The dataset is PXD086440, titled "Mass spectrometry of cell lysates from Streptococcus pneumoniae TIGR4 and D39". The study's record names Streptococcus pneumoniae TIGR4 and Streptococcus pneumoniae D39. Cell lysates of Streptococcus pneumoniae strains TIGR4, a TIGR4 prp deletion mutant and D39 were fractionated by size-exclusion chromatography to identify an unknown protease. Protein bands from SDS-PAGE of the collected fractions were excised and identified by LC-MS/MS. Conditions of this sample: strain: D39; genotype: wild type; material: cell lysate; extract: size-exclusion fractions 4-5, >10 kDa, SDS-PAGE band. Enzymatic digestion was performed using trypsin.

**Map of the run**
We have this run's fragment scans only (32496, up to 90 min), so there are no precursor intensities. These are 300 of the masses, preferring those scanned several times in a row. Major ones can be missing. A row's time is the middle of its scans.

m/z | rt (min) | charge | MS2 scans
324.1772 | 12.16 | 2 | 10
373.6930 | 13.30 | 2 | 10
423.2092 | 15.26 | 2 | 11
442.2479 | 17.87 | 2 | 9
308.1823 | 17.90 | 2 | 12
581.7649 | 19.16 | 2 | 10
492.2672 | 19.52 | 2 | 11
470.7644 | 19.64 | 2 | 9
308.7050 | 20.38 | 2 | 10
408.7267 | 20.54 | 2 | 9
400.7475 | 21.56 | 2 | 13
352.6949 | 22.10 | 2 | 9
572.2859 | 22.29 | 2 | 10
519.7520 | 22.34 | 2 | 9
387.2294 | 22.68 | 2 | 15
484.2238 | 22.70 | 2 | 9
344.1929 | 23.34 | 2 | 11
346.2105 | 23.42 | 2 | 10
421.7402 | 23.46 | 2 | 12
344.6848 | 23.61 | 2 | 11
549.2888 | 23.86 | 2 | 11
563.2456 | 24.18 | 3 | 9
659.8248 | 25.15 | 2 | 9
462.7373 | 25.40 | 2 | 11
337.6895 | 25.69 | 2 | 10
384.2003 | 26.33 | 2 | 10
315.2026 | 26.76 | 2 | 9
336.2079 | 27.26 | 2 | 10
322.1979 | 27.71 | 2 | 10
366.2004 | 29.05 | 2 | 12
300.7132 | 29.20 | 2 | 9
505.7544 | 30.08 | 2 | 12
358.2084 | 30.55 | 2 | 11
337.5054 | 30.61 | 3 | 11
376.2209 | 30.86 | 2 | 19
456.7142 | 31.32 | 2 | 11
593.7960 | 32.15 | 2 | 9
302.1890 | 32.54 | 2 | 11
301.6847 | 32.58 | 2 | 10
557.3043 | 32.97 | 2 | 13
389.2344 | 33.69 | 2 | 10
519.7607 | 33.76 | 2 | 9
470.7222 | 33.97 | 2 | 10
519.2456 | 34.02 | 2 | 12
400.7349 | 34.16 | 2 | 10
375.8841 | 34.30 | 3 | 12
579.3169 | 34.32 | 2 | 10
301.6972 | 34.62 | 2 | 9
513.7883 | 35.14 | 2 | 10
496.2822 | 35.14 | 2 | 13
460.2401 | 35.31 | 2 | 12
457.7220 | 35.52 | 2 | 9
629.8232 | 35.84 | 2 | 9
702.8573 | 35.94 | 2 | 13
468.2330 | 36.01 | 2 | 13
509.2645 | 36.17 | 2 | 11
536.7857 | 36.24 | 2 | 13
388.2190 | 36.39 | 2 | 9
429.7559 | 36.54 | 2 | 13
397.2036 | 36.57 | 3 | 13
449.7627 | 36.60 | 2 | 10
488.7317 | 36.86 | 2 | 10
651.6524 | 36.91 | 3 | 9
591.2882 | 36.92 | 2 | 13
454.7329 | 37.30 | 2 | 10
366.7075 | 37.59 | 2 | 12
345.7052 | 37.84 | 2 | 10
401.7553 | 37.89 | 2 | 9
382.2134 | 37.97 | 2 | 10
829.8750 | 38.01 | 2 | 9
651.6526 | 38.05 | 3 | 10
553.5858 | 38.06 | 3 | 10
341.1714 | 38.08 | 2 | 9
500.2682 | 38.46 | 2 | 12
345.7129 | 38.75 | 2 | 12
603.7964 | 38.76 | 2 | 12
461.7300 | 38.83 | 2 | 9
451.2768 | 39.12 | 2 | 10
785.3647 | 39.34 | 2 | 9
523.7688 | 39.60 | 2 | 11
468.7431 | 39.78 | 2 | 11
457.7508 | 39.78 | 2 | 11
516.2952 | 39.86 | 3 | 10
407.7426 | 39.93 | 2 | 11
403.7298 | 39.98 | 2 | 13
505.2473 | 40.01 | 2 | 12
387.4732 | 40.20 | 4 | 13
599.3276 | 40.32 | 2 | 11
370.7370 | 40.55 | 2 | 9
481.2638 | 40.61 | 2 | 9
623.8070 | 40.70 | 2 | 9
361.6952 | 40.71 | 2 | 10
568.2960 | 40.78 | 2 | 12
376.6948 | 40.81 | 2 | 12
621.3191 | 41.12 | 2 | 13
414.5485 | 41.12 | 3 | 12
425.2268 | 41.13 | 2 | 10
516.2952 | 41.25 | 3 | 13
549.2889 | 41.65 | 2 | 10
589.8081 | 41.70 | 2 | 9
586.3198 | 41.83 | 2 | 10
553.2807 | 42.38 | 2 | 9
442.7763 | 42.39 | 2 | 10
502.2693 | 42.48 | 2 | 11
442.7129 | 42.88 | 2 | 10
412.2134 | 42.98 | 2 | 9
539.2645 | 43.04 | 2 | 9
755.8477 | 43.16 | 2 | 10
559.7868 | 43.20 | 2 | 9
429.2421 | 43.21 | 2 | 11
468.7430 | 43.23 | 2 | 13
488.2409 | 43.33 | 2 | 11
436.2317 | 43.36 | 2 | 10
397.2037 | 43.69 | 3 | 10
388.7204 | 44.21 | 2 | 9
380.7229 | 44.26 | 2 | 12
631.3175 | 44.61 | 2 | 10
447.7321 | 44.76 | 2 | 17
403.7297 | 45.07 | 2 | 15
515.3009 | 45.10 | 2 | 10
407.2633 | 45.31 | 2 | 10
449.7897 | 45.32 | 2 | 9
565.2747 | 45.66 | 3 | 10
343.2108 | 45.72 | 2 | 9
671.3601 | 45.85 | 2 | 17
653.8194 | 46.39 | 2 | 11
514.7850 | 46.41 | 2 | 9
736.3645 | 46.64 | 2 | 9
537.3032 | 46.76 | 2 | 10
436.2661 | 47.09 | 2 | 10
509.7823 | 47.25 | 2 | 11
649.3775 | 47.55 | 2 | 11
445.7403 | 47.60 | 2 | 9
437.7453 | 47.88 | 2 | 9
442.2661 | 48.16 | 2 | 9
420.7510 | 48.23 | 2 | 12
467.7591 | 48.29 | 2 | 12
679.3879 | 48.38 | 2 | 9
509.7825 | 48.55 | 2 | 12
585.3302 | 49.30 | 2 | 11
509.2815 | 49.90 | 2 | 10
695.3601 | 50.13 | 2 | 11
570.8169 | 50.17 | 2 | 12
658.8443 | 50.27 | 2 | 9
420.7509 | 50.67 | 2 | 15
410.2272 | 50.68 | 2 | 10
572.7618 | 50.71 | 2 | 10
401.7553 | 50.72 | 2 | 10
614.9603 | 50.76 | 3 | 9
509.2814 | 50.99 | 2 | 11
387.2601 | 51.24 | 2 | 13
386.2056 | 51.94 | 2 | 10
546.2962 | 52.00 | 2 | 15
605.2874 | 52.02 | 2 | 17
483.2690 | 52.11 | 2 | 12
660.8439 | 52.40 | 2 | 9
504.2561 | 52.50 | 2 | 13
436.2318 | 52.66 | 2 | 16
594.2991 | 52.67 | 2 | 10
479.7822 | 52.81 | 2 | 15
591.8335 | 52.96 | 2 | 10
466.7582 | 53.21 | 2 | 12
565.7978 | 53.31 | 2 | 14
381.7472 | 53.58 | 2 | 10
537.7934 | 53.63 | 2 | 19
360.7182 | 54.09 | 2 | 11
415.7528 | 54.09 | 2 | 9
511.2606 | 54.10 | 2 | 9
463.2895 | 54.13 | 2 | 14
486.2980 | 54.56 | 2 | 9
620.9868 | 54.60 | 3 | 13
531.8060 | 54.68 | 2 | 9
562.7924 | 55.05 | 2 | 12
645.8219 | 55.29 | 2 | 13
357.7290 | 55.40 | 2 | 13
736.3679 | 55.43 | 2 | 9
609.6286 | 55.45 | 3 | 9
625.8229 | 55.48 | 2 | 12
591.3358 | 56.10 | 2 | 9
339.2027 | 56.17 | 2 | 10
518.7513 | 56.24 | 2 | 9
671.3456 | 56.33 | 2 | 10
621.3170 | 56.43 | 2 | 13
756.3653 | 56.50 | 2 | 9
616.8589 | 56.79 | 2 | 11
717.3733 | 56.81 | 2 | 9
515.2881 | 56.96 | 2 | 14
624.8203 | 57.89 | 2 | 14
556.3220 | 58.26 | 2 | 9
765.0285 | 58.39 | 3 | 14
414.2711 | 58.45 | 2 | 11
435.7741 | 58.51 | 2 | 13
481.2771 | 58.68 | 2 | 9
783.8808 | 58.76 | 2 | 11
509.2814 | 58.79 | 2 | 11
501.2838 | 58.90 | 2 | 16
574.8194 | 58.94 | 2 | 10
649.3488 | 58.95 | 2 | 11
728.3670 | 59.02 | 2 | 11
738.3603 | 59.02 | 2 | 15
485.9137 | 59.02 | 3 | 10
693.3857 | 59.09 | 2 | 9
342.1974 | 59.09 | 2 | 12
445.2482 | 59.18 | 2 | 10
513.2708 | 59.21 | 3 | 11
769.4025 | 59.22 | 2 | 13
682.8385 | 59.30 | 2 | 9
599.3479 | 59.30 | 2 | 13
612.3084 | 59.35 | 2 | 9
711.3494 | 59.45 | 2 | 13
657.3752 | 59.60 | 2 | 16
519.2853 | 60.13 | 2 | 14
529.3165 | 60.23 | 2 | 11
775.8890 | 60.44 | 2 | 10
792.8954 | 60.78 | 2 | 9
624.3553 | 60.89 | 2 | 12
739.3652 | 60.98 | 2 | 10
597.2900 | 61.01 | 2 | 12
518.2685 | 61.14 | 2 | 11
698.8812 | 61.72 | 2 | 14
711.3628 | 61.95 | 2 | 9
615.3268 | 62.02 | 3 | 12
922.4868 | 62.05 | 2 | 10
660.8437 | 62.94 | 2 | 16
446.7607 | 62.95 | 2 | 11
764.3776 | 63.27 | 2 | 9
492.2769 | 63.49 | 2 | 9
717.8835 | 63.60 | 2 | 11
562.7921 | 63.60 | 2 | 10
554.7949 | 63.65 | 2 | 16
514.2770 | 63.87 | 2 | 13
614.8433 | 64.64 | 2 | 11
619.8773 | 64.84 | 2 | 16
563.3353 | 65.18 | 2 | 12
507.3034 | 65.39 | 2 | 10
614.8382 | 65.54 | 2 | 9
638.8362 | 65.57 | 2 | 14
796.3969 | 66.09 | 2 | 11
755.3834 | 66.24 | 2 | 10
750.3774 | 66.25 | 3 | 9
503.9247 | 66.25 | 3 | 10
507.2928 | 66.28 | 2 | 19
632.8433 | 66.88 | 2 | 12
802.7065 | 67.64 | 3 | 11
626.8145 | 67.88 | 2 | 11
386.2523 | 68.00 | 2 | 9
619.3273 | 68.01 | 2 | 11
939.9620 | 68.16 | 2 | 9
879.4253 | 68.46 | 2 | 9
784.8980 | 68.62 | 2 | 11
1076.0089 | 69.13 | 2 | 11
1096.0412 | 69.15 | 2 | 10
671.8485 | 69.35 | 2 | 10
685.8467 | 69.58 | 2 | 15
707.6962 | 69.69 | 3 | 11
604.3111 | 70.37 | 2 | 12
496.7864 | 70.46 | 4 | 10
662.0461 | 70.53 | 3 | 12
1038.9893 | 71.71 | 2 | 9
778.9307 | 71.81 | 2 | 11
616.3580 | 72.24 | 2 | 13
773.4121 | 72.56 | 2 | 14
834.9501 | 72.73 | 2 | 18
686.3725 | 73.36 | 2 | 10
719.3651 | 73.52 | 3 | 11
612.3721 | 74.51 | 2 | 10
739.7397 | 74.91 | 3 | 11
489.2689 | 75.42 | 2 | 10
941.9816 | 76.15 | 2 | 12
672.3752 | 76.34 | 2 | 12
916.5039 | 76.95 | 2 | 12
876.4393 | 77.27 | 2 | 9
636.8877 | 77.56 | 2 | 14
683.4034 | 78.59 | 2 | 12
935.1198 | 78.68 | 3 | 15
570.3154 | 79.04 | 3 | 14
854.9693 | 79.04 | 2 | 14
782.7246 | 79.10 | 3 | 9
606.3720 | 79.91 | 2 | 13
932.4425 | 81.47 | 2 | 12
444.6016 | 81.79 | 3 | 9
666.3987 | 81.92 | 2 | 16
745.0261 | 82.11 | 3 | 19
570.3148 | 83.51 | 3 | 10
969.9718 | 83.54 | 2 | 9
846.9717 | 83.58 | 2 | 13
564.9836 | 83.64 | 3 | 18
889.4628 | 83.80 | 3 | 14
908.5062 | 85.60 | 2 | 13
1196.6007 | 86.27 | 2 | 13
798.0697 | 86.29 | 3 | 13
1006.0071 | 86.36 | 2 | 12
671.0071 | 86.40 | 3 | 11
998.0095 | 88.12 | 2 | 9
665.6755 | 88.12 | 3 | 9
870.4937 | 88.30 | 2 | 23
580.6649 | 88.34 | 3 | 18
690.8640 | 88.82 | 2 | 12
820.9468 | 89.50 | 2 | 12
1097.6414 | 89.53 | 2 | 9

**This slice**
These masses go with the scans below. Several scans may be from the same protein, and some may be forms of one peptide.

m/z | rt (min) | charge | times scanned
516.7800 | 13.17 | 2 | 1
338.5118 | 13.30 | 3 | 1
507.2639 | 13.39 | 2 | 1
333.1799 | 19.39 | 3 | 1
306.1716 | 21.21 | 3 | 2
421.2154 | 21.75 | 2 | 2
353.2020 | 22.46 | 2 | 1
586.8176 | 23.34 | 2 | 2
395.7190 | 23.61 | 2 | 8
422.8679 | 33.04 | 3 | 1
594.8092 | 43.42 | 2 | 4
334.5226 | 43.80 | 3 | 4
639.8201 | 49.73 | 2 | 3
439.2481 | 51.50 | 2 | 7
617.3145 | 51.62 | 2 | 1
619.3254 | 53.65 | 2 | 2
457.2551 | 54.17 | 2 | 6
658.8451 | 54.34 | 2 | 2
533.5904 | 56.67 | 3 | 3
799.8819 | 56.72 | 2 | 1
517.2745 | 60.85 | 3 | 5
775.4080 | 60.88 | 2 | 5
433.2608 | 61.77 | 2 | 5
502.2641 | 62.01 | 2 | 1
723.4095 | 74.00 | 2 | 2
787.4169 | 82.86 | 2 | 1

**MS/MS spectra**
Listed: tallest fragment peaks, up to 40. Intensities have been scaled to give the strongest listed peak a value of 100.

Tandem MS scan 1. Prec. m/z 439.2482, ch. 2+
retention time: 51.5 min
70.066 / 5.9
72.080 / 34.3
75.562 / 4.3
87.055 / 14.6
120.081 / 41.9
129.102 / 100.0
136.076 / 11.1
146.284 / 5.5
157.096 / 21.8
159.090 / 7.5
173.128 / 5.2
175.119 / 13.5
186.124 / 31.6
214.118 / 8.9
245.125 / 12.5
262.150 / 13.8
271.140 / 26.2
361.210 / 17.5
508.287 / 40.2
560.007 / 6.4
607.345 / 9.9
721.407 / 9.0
Putative peptide: GVNVFVSR
Match confidence: almost certain
From: Transcription termination/antitermination protein NusA (nusA, A0A0H2ZL13)
Fragment matches: 129.102 [a2], 120.081 [immonium F], 508.287 [y4], 72.080 [immonium V], 186.124 [VN-CO internal], 271.140 [b3], 157.096 [b2], 361.210 [y6 2+], 87.055 [immonium N], 262.150 [y2], 175.119 [y1], 245.125 [y2-NH3], 607.345 [y5], 721.407 [y6], 214.118 [VN internal]

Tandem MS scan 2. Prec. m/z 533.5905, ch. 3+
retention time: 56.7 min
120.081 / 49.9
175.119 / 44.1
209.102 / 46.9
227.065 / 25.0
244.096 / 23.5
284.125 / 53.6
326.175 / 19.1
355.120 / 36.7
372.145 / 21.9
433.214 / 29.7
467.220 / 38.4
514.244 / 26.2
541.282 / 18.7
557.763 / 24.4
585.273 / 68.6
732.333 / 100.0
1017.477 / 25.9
Putative peptide: QDQIPGEVFASHDR
Match confidence: almost certain
From: Transcription termination/antitermination protein NusA (nusA, A0A0H2ZL13)
Fragment matches: 732.333 [y6], 585.273 [y5], 284.125 [PGE internal], 120.081 [immonium F], 175.119 [y1], 467.220 [b4-H2O], 355.120 [b3-NH3], 514.244 [y4], 1017.477 [y9], 227.065 [b2-NH3], 557.763 [y10 2+], 244.096 [b2], 372.145 [b3]

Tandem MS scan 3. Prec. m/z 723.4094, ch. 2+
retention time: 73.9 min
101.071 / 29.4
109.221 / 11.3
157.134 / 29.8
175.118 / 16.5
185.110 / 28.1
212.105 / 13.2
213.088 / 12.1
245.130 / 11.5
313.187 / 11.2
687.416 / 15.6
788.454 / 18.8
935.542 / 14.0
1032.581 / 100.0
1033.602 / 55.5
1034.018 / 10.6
Putative peptide: ALQTPFTSLQLAR
Match confidence: almost certain
From: Glycosyl hydrolase-related protein (SPD_1971, A0A0H2ZNP7)
Fragment matches: 1032.581 [y9], 157.134 [a2], 101.071 [immonium Q], 788.454 [y7], 175.118 [y1], 687.416 [y6], 935.542 [y8], 245.130 [PF internal], 313.187 [b3]

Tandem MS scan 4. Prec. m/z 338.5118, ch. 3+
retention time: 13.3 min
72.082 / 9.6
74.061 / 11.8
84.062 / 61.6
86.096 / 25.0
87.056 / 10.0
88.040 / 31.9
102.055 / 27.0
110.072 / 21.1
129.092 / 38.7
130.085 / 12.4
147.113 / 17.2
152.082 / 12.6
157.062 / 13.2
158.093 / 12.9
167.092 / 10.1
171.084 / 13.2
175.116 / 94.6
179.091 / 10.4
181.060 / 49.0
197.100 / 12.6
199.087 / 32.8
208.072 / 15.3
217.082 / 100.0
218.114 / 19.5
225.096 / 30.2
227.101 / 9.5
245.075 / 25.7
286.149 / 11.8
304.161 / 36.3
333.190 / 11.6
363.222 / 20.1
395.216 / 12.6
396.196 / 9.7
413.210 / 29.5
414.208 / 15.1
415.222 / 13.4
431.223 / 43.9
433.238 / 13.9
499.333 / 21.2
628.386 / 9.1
Putative peptide: SHPEM[+15.9949]IKR
Match confidence: more likely than not
From: Transcription termination/antitermination protein NusA (nusA, A0A0H2ZL13), if the peptide is right
Fragment matches: 175.116 [y1], 225.096 [b2], 102.055 [immonium E], 86.096 [immonium L/I], 499.333 [y4-CH4SO], 110.072 [immonium H], 363.222 [y6-CH4SO 2+], 158.093 [y1-NH3], 197.100 [a2], 395.216 [y6 2+]

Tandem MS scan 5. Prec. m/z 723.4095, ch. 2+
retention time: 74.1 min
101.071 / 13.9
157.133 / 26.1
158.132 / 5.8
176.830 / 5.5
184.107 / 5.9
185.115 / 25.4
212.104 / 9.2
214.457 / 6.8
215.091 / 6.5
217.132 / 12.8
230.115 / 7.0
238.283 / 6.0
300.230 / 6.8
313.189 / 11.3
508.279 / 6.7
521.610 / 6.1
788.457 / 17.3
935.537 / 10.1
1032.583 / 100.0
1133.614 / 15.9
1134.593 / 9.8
Same precursor as scan 3 and at about the same time. Recurring here: scan 3's b3, y7, y8 and y9.
Putative peptide: ALQTPFTSLQLAR
Match confidence: highly likely
From: Glycosyl hydrolase-related protein (SPD_1971, A0A0H2ZNP7)
Fragment matches: 1032.583 [y9], 157.133 [a2], 788.457 [y7], 1133.614 [y10], 101.071 [immonium Q], 313.189 [b3], 935.537 [y8], 212.104 [QT-H2O internal], 230.115 [QT internal], 508.279 [y9-NH3 2+]

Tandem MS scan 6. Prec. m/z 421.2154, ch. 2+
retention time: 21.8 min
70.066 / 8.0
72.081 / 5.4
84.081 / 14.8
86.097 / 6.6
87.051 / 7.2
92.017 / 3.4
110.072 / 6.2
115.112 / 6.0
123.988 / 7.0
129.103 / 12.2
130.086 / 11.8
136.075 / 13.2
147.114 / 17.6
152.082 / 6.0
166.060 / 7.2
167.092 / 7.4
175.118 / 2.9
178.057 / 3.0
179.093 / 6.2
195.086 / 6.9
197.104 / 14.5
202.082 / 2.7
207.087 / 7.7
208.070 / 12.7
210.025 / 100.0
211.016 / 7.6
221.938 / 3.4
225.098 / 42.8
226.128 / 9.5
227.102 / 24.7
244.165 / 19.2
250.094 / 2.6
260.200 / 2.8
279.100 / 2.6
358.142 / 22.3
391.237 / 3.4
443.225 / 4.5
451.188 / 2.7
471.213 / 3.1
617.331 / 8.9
Putative peptide: SHPEMIK
Match confidence: highly likely
From: Transcription termination/antitermination protein NusA (nusA, A0A0H2ZL13)
Fragment matches: 225.098 [b2], 358.142 [PEM internal], 147.114 [y1], 84.081 [immonium K-NH3], 197.104 [a2], 129.103 [y1-H2O], 130.086 [y1-NH3], 617.331 [y5], 70.066 [immonium P], 207.087 [b2-H2O], 86.097 [immonium L/I], 110.072 [immonium H], 391.237 [y3], 260.200 [y2], 451.188 [b4]

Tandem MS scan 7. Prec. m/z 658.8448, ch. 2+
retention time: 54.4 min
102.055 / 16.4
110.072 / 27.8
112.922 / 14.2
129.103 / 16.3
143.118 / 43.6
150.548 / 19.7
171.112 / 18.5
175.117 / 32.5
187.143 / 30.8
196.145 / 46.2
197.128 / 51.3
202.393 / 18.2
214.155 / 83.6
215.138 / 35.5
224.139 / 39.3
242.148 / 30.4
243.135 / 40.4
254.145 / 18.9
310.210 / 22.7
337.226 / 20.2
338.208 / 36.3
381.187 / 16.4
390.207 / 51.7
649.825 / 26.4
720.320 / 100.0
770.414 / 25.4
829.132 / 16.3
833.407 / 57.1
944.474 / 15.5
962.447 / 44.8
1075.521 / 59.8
Putative peptide: QLLEISQDTNR
Match confidence: almost certain
From: tRNA modification GTPase MnmE (mnmE, Q04KR8)
Fragment matches: 720.320 [y6], 214.155 [a2], 1075.521 [y9], 833.407 [y7], 390.207 [y3], 962.447 [y8], 224.139 [b2-H2O], 338.208 [b3-NH3], 175.117 [y1], 242.148 [b2], 649.825 [prec-H2O 2+], 337.226 [b3-H2O], 102.055 [immonium E]

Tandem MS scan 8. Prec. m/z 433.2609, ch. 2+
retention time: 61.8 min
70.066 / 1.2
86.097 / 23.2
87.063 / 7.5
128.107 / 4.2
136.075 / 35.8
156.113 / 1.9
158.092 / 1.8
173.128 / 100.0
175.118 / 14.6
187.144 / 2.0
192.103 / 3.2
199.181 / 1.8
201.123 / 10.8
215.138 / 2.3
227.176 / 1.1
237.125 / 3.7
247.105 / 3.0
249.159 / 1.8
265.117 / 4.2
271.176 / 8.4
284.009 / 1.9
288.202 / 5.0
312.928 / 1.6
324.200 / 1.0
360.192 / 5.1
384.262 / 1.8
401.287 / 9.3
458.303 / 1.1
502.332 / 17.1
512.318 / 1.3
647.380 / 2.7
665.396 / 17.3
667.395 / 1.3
Putative peptide: SLYTIIR
Match confidence: almost certain
From: Small ribosomal subunit protein uS10 (rpsJ, Q04MN7)
Fragment matches: 173.128 [a2], 136.075 [immonium Y], 86.097 [immonium L/I], 665.396 [y5], 502.332 [y4], 175.118 [y1], 201.123 [b2], 401.287 [y3], 271.176 [y2-NH3], 288.202 [y2], 265.117 [YT internal], 237.125 [YT-CO internal], 247.105 [YT-H2O internal], 647.380 [y5-H2O], 215.138 [TI internal], 187.144 [TI-CO internal], 199.181 [II-CO internal], 384.262 [y3-NH3], 158.092 [y1-NH3], 227.176 [II internal], 324.200 [y5-H2O 2+]

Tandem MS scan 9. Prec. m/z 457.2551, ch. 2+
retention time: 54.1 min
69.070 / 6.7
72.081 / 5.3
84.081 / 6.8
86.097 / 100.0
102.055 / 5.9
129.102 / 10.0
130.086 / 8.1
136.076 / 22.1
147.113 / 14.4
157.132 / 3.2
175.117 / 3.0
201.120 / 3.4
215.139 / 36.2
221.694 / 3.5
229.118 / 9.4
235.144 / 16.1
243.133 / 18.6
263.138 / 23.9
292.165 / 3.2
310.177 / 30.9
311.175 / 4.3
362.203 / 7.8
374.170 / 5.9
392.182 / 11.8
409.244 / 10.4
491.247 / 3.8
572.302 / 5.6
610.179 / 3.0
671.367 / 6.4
Putative peptide: IEVYVYK
Match confidence: almost certain
From: Transcription termination/antitermination protein NusA (nusA, A0A0H2ZL13)
Fragment matches: 86.097 [immonium L/I], 215.139 [a2], 310.177 [y2], 263.138 [VY internal], 136.076 [immonium Y], 243.133 [b2], 235.144 [VY-CO internal], 147.113 [y1], 392.182 [EVY internal], 409.244 [y3], 129.102 [y1-H2O], 229.118 [EV internal], 130.086 [y1-NH3], 362.203 [VYV internal], 84.081 [immonium K-NH3], 671.367 [y5], 102.055 [immonium E], 374.170 [EVY-H2O internal], 572.302 [y4], 72.081 [immonium V], 491.247 [EVYV internal], 292.165 [y2-H2O]

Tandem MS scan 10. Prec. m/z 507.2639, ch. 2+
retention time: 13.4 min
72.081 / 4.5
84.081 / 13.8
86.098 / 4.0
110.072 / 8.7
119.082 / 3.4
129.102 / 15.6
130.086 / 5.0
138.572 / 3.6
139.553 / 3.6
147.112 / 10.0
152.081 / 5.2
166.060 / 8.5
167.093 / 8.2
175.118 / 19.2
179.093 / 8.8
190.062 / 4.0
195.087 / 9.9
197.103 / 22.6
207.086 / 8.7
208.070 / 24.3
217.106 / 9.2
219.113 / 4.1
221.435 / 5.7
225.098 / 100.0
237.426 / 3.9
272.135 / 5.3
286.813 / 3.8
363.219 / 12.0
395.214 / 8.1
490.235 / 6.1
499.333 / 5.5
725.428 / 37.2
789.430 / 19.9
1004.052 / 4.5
Putative peptide: SHPEM[+15.9949]IKR
Match confidence: more likely than not
From: Transcription termination/antitermination protein NusA (nusA, A0A0H2ZL13), if the peptide is right
Fragment matches: 225.098 [b2], 725.428 [y6-CH4SO], 197.103 [a2], 789.430 [y6], 175.118 [y1], 84.081 [immonium K-NH3], 363.219 [y6-CH4SO 2+], 207.086 [b2-H2O], 110.072 [immonium H], 395.214 [y6 2+], 499.333 [y4-CH4SO], 86.098 [immonium L/I]

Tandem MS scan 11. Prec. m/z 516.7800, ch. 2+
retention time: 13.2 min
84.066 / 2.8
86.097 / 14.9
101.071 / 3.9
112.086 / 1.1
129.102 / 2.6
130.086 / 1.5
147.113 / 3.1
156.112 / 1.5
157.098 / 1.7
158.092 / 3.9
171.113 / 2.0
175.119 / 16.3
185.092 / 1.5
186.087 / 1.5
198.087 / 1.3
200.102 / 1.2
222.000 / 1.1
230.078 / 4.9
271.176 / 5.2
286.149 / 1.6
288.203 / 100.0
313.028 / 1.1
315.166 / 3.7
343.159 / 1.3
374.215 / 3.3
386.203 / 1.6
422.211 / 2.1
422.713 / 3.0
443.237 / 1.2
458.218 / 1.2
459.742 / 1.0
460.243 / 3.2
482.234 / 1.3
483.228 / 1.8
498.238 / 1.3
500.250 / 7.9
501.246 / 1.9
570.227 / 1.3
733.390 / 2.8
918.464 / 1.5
Putative peptide: no confident match

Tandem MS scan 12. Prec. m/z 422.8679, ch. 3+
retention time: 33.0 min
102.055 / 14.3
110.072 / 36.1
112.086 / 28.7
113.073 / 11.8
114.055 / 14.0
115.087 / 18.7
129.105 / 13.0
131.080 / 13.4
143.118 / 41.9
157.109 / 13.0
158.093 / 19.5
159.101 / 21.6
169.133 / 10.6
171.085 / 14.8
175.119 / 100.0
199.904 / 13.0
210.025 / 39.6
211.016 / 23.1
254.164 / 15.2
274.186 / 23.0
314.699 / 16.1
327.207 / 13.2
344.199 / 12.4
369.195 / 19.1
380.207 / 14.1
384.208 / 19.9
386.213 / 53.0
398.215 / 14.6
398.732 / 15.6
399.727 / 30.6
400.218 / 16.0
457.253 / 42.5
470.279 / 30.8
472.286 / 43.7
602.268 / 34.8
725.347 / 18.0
Putative peptide: unknown

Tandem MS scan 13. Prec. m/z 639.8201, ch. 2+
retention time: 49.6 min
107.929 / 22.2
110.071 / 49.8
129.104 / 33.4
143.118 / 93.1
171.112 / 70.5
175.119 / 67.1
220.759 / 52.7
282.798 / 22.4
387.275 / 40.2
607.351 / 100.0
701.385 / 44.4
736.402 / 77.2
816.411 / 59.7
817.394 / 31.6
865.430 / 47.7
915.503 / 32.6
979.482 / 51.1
Putative peptide: VAENEEGYVLR
Match confidence: almost certain
From: Glycosyl hydrolase-related protein (SPD_1971, A0A0H2ZNP7)
Fragment matches: 607.351 [y5], 143.118 [a2], 736.402 [y6], 171.112 [b2], 175.119 [y1], 979.482 [y8], 865.430 [y7], 387.275 [y3]

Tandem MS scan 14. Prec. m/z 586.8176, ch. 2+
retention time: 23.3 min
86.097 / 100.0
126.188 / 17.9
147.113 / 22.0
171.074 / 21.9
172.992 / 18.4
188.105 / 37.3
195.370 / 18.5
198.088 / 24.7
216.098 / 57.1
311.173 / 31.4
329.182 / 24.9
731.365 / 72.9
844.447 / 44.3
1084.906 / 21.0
Putative peptide: NTLIGQQEAAK
Match confidence: highly likely
From: Glycosyl hydrolase-related protein (SPD_1971, A0A0H2ZNP7)
Fragment matches: 86.097 [immonium L/I], 731.365 [y7], 216.098 [b2], 844.447 [y8], 188.105 [a2], 311.173 [b3-H2O], 329.182 [b3], 198.088 [b2-H2O], 147.113 [y1]

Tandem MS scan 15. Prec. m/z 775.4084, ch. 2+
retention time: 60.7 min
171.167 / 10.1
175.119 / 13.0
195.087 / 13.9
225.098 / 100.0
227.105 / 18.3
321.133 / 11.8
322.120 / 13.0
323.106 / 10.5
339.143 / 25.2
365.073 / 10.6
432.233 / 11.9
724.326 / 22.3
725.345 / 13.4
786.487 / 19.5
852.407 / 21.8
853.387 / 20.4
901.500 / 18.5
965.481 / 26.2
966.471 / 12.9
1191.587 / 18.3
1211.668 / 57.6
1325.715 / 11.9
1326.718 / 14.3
Putative peptide: SHNPNVDAIGTIVGR
Match confidence: highly likely
From: Transcription termination/antitermination protein NusA (nusA, A0A0H2ZL13)
Fragment matches: 225.098 [b2], 1211.668 [y12], 339.143 [b3], 786.487 [y8], 901.500 [y9], 1326.718 [y13 isotope], 175.119 [y1], 322.120 [b3-NH3], 1325.715 [y13], 321.133 [b3-H2O]

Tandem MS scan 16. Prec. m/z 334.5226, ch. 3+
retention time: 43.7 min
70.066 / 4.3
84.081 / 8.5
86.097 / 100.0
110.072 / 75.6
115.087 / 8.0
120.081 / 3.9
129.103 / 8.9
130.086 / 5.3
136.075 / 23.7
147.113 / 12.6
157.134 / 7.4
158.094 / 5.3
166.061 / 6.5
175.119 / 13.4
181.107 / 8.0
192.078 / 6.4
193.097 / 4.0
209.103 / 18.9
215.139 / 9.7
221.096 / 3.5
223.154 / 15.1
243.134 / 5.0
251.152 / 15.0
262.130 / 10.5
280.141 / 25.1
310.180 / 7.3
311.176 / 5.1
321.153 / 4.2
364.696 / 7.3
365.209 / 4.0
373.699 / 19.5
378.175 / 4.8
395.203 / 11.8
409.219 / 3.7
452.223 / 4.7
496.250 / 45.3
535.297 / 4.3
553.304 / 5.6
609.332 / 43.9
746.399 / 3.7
Putative peptide: LAAHLTGYR
Match confidence: almost certain
From: Transcription termination/antitermination protein NusA (nusA, A0A0H2ZL13)
Fragment matches: 86.097 [immonium L/I], 110.072 [immonium H], 496.250 [y4], 609.332 [y5], 280.141 [AAH internal], 136.075 [immonium Y], 373.699 [y6 2+], 209.103 [AH internal], 223.154 [HL-CO internal], 251.152 [HL internal], 175.119 [y1], 395.203 [y3], 215.139 [LT internal], 181.107 [AH-CO internal], 157.134 [a2], 364.696 [y6-H2O 2+], 158.094 [y1-NH3], 378.175 [y3-NH3], 321.153 [y2-NH3], 746.399 [y6], 409.219 [y7 2+]

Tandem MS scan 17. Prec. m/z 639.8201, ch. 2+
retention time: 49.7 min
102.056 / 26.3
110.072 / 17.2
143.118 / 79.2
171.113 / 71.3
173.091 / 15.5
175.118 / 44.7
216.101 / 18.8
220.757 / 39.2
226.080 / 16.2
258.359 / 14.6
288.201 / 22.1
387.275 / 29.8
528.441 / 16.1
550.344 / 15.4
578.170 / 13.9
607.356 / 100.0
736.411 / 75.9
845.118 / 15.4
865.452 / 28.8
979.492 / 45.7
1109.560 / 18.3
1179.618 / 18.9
Same precursor as scan 13 and at about the same time. The peaks in common include that scan's b2, y1, y3, y5, y6 and y8.
Putative peptide: VAENEEGYVLR
Match confidence: almost certain
From: Glycosyl hydrolase-related protein (SPD_1971, A0A0H2ZNP7)
Fragment matches: 607.356 [y5], 143.118 [a2], 736.411 [y6], 171.113 [b2], 979.492 [y8], 175.118 [y1], 387.275 [y3], 865.452 [y7], 102.056 [immonium E], 288.201 [y2], 550.344 [y4]

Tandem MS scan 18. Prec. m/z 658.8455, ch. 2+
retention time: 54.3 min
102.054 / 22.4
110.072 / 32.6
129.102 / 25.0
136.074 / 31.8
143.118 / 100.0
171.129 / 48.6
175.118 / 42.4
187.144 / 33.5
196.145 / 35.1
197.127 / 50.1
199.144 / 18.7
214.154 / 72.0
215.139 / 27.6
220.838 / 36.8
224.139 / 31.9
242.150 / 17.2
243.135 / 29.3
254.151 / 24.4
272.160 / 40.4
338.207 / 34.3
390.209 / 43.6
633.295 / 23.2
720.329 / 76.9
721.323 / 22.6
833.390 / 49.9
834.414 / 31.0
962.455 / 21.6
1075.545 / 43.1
The same precursor as scan 7 and at about the same time. The peaks in common include scan 7's b2, y1, y3, y6, y8 and y9.
Putative peptide: QLLEISQDTNR
Match confidence: almost certain
From: tRNA modification GTPase MnmE (mnmE, Q04KR8)
Fragment matches: 720.329 [y6], 214.154 [a2], 390.209 [y3], 1075.545 [y9], 175.118 [y1], 338.207 [b3-NH3], 224.139 [b2-H2O], 633.295 [y5], 102.054 [immonium E], 962.455 [y8], 242.150 [b2]

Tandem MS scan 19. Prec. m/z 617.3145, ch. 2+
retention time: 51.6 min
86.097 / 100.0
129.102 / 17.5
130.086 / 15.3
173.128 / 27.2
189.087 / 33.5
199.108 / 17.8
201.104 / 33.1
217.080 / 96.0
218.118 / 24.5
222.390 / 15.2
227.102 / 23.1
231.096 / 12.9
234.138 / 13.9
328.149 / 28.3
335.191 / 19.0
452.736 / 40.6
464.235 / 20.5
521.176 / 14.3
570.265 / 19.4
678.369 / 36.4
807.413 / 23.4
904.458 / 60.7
Putative peptide: TDLPETIETSK
Match confidence: almost certain
From: tRNA modification GTPase MnmE (mnmE, Q04KR8)
Fragment matches: 86.097 [immonium L/I], 217.080 [b2], 904.458 [y8], 452.736 [y8 2+], 678.369 [y6], 189.087 [a2], 328.149 [PET internal], 807.413 [y7], 227.102 [PE internal], 464.235 [y4], 335.191 [y3], 199.108 [PE-CO internal], 129.102 [y1-H2O], 130.086 [y1-NH3], 231.096 [ET internal]

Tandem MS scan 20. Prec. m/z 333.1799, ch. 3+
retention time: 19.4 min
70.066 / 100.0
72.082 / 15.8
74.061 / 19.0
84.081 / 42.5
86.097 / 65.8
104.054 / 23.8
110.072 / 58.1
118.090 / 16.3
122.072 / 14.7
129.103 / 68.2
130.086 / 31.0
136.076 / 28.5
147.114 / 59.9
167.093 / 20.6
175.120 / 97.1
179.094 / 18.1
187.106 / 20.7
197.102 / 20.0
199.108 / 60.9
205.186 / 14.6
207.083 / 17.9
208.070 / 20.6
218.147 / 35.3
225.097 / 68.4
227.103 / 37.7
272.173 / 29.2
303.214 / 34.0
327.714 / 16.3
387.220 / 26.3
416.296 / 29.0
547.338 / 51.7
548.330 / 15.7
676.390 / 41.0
Compared with scan 6, the neutral mass is about 156.10 Da heavier. The peaks in common include scan 6's b2. Moved by the same mass: that scan's y1 to 303.214 (y2 here), y2 to 416.296 (y3 here), y3 to 547.338 (y4 here).
Putative peptide: SHPEMIKR
Match confidence: almost certain
From: Transcription termination/antitermination protein NusA (nusA, A0A0H2ZL13)
Fragment matches: 70.066 [immonium P], 175.120 [y1], 225.097 [b2], 86.097 [immonium L/I], 199.108 [PE-CO internal], 110.072 [immonium H], 547.338 [y4], 84.081 [immonium K-NH3], 676.390 [y5], 227.103 [PE internal], 303.214 [y2], 416.296 [y3], 387.220 [y6 2+], 104.054 [immonium M], 197.102 [a2]

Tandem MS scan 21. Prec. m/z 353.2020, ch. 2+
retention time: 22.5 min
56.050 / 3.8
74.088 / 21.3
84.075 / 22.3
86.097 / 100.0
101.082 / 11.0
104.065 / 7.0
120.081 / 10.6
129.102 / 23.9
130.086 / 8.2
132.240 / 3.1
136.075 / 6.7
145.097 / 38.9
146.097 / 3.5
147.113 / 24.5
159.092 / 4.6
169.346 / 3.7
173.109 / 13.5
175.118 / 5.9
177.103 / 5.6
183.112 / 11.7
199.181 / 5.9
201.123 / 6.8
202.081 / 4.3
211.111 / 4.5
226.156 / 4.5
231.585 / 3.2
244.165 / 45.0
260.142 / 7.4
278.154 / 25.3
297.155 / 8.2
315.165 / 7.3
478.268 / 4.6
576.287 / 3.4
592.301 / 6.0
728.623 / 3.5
Putative peptide: unidentified

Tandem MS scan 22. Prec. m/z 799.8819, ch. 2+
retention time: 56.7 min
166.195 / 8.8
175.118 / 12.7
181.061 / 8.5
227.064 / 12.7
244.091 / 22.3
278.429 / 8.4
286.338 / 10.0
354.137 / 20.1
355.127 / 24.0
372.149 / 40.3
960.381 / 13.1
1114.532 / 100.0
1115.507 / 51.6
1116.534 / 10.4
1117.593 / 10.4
The same neutral mass as scan 2, in a different charge state and at about the same time. Shared peaks include scan 2's b2, b3 and y1.
Putative peptide: QDQIPGEVFASHDR
Match confidence: highly likely
From: Transcription termination/antitermination protein NusA (nusA, A0A0H2ZL13)
Fragment matches: 1114.532 [y10], 372.149 [b3], 355.127 [b3-NH3], 244.091 [b2], 354.137 [b3-H2O], 227.064 [b2-NH3], 175.118 [y1]

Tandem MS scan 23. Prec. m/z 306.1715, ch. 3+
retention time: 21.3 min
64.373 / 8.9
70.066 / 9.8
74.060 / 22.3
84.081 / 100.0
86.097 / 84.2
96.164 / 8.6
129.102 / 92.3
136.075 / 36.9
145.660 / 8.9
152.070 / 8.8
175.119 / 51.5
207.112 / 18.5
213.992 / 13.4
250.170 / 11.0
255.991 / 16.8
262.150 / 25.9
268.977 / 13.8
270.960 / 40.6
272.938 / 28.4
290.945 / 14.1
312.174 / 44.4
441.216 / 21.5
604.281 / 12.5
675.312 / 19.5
Putative peptide: LKAYEHR
Match confidence: almost certain
From: Small ribosomal subunit protein uS10 (rpsJ, Q04MN7)
Fragment matches: 84.081 [immonium K-NH3], 86.097 [immonium L/I], 175.119 [y1], 312.174 [y2], 136.075 [immonium Y], 441.216 [y3], 675.312 [y5], 604.281 [y4]

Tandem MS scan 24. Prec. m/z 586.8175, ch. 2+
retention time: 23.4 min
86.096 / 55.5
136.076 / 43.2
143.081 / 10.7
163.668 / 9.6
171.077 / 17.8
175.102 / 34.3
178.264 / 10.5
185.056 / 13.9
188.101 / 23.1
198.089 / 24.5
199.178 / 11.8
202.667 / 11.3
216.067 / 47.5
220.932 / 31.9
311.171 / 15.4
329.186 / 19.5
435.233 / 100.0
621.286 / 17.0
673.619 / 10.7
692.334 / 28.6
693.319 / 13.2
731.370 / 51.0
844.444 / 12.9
The same precursor as scan 14 and at about the same time. Shared peaks include that scan's b3, y7 and y8.
Putative peptide: NTLIGQQEAAK
Match confidence: about even
From: Glycosyl hydrolase-related protein (SPD_1971, A0A0H2ZNP7), if the peptide is right
Fragment matches: 86.096 [immonium L/I], 731.370 [y7], 198.089 [b2-H2O], 188.101 [a2], 329.186 [b3], 311.171 [b3-H2O], 844.444 [y8]

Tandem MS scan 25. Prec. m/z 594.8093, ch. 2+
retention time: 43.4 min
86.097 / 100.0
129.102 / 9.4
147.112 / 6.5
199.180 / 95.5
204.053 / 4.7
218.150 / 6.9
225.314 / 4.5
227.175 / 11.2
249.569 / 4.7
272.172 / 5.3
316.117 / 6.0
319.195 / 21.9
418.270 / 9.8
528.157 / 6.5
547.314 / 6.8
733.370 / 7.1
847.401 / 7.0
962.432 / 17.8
Putative peptide: LIDNGEEVTAK
Match confidence: almost certain
From: Glucokinase (gki, A0A0H2ZPW6)
Fragment matches: 86.097 [immonium L/I], 199.180 [a2], 319.195 [y3], 962.432 [y9], 227.175 [b2], 418.270 [y4], 129.102 [y1-H2O], 733.370 [y7], 847.401 [y8], 218.150 [y2], 547.314 [y5], 147.112 [y1]

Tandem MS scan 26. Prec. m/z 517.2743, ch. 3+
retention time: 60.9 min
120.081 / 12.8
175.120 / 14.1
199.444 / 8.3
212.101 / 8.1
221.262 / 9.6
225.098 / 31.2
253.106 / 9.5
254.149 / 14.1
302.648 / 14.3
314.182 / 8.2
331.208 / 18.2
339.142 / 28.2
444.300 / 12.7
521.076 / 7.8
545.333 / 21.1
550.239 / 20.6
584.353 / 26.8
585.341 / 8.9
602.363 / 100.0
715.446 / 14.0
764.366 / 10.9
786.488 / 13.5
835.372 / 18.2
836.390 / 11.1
Same neutral mass as scan 15, in a different charge state and at about the same time. The peaks in common include scan 15's b2, b3, y1 and y8.
Putative peptide: SHNPNVDAIGTIVGR
Match confidence: almost certain
From: Transcription termination/antitermination protein NusA (nusA, A0A0H2ZL13)
Fragment matches: 602.363 [y6], 225.098 [b2], 339.142 [b3], 584.353 [y6-H2O], 550.239 [b5], 331.208 [y3], 835.372 [b8], 175.120 [y1], 715.446 [y7], 786.488 [y8], 585.341 [y6-NH3], 314.182 [y3-NH3]

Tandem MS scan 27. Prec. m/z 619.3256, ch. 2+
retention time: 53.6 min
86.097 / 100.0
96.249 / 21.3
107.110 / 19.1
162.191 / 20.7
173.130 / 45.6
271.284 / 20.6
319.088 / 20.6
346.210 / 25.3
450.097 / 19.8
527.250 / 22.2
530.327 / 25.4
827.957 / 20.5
Putative peptide: LSGTDSFAIAQK
Match confidence: about even
From: tRNA modification GTPase MnmE (mnmE, Q04KR8), if the peptide is right
Fragment matches: 86.097 [immonium L/I], 173.130 [a2], 530.327 [y5], 346.210 [y3]

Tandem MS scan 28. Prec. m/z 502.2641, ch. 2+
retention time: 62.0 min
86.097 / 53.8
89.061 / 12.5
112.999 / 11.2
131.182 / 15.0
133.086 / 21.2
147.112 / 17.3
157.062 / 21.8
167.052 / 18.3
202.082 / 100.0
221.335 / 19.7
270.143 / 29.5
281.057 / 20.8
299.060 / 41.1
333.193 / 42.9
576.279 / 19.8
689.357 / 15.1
Putative peptide: SNLLNEWK
Match confidence: almost certain
From: Glycosyl hydrolase-related protein (SPD_1971, A0A0H2ZNP7)
Fragment matches: 202.082 [b2], 86.097 [immonium L/I], 333.193 [y2], 576.279 [y4], 147.112 [y1], 689.357 [y5]

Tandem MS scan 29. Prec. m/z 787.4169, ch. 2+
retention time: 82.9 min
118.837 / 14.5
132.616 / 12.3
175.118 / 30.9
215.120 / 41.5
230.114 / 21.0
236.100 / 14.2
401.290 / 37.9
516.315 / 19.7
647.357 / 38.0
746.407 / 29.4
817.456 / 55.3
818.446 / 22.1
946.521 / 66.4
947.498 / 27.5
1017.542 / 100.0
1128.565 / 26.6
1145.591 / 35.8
Putative peptide: VDLTQAEAVMDIIR
Match confidence: almost certain
From: tRNA modification GTPase MnmE (mnmE, Q04KR8)
Fragment matches: 1017.542 [y9], 946.521 [y8], 817.456 [y7], 647.357 [y5], 401.290 [y3], 1145.591 [y10], 175.118 [y1], 1128.565 [y10-NH3], 230.114 [TQ internal], 516.315 [y4]

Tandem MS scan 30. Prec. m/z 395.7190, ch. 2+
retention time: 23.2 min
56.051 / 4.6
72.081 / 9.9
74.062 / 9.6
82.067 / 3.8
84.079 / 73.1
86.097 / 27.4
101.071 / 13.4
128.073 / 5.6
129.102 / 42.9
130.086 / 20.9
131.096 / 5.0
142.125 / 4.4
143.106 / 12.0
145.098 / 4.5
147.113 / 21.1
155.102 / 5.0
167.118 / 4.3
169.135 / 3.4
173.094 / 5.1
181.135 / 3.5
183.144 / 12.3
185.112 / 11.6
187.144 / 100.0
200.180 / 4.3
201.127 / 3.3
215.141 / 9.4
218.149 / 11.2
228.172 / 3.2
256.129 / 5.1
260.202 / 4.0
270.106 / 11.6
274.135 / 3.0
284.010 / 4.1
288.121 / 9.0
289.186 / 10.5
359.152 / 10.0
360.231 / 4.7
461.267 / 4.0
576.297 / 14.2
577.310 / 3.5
Putative peptide: TLDTAAAK
Match confidence: almost certain
From: Small ribosomal subunit protein uS10 (rpsJ, Q04MN7)
Fragment matches: 187.144 [a2], 84.079 [immonium K-NH3], 129.102 [y1-H2O], 86.097 [immonium L/I], 147.113 [y1], 130.086 [y1-NH3], 576.297 [y6], 218.149 [y2], 289.186 [y3], 215.141 [b2], 360.231 [y4], 461.267 [y5], 201.127 [y2-NH3]

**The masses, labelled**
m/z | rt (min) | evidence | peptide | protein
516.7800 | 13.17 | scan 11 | not assigned | -
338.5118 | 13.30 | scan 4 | SHPEM[+15.9949]IKR (uncertain) | nusA, if the peptide is right
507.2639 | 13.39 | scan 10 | SHPEM[+15.9949]IKR (uncertain) | nusA, if the peptide is right
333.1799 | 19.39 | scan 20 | SHPEMIKR | nusA
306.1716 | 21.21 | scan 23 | LKAYEHR | rpsJ
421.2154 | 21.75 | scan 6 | SHPEMIK | nusA
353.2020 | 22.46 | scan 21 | not assigned | -
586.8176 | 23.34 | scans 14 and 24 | NTLIGQQEAAK | Glycosyl hydrolase-related protein (A0A0H2ZNP7)
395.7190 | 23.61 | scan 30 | TLDTAAAK | rpsJ
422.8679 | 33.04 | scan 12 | not assigned | -
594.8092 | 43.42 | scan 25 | LIDNGEEVTAK | gki
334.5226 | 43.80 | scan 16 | LAAHLTGYR | nusA
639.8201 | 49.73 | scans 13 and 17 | VAENEEGYVLR | Glycosyl hydrolase-related protein (A0A0H2ZNP7)
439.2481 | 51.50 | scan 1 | GVNVFVSR | nusA
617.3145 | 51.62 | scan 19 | TDLPETIETSK | mnmE
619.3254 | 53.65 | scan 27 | LSGTDSFAIAQK (uncertain) | mnmE, if the peptide is right
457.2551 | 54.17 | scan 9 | IEVYVYK | nusA
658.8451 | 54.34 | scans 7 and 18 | QLLEISQDTNR | mnmE
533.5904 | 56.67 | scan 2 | QDQIPGEVFASHDR | nusA
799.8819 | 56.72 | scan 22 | QDQIPGEVFASHDR | nusA
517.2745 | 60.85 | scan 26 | SHNPNVDAIGTIVGR | nusA
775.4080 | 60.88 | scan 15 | SHNPNVDAIGTIVGR | nusA
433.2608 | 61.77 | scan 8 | SLYTIIR | rpsJ
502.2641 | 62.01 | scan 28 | SNLLNEWK | Glycosyl hydrolase-related protein (A0A0H2ZNP7)
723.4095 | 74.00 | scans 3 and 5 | ALQTPFTSLQLAR | Glycosyl hydrolase-related protein (A0A0H2ZNP7)
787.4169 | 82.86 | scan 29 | VDLTQAEAVMDIIR | mnmE

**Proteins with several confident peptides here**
- Scans 1, 2, 6, 9, 15, 16, 20, 22 and 26: 7 peptides of Transcription termination/antitermination protein NusA (nusA, A0A0H2ZL13). These scans cover residues 164-184, 191-206, 239-253 and 341-349 of its 378 residues. Scans 4 and 10 may belong here too.
- Scans 3, 5, 13, 14, 17 and 28: 4 peptides of Glycosyl hydrolase-related protein (SPD_1971, A0A0H2ZNP7). These scans cover residues 103-113, 379-386, 782-794 and 823-833 of its 881 residues. Scan 24 may belong here too.
- Scans 7, 18, 19 and 29: 3 peptides of tRNA modification GTPase MnmE (mnmE, Q04KR8). These scans cover residues 127-140, 322-332 and 339-349 of its 457 residues. Scan 27 may belong here too.
- Scans 8, 23 and 30: 3 peptides of Small ribosomal subunit protein uS10 (rpsJ, Q04MN7). These scans cover residues 10-24 and 47-53 of its 102 residues.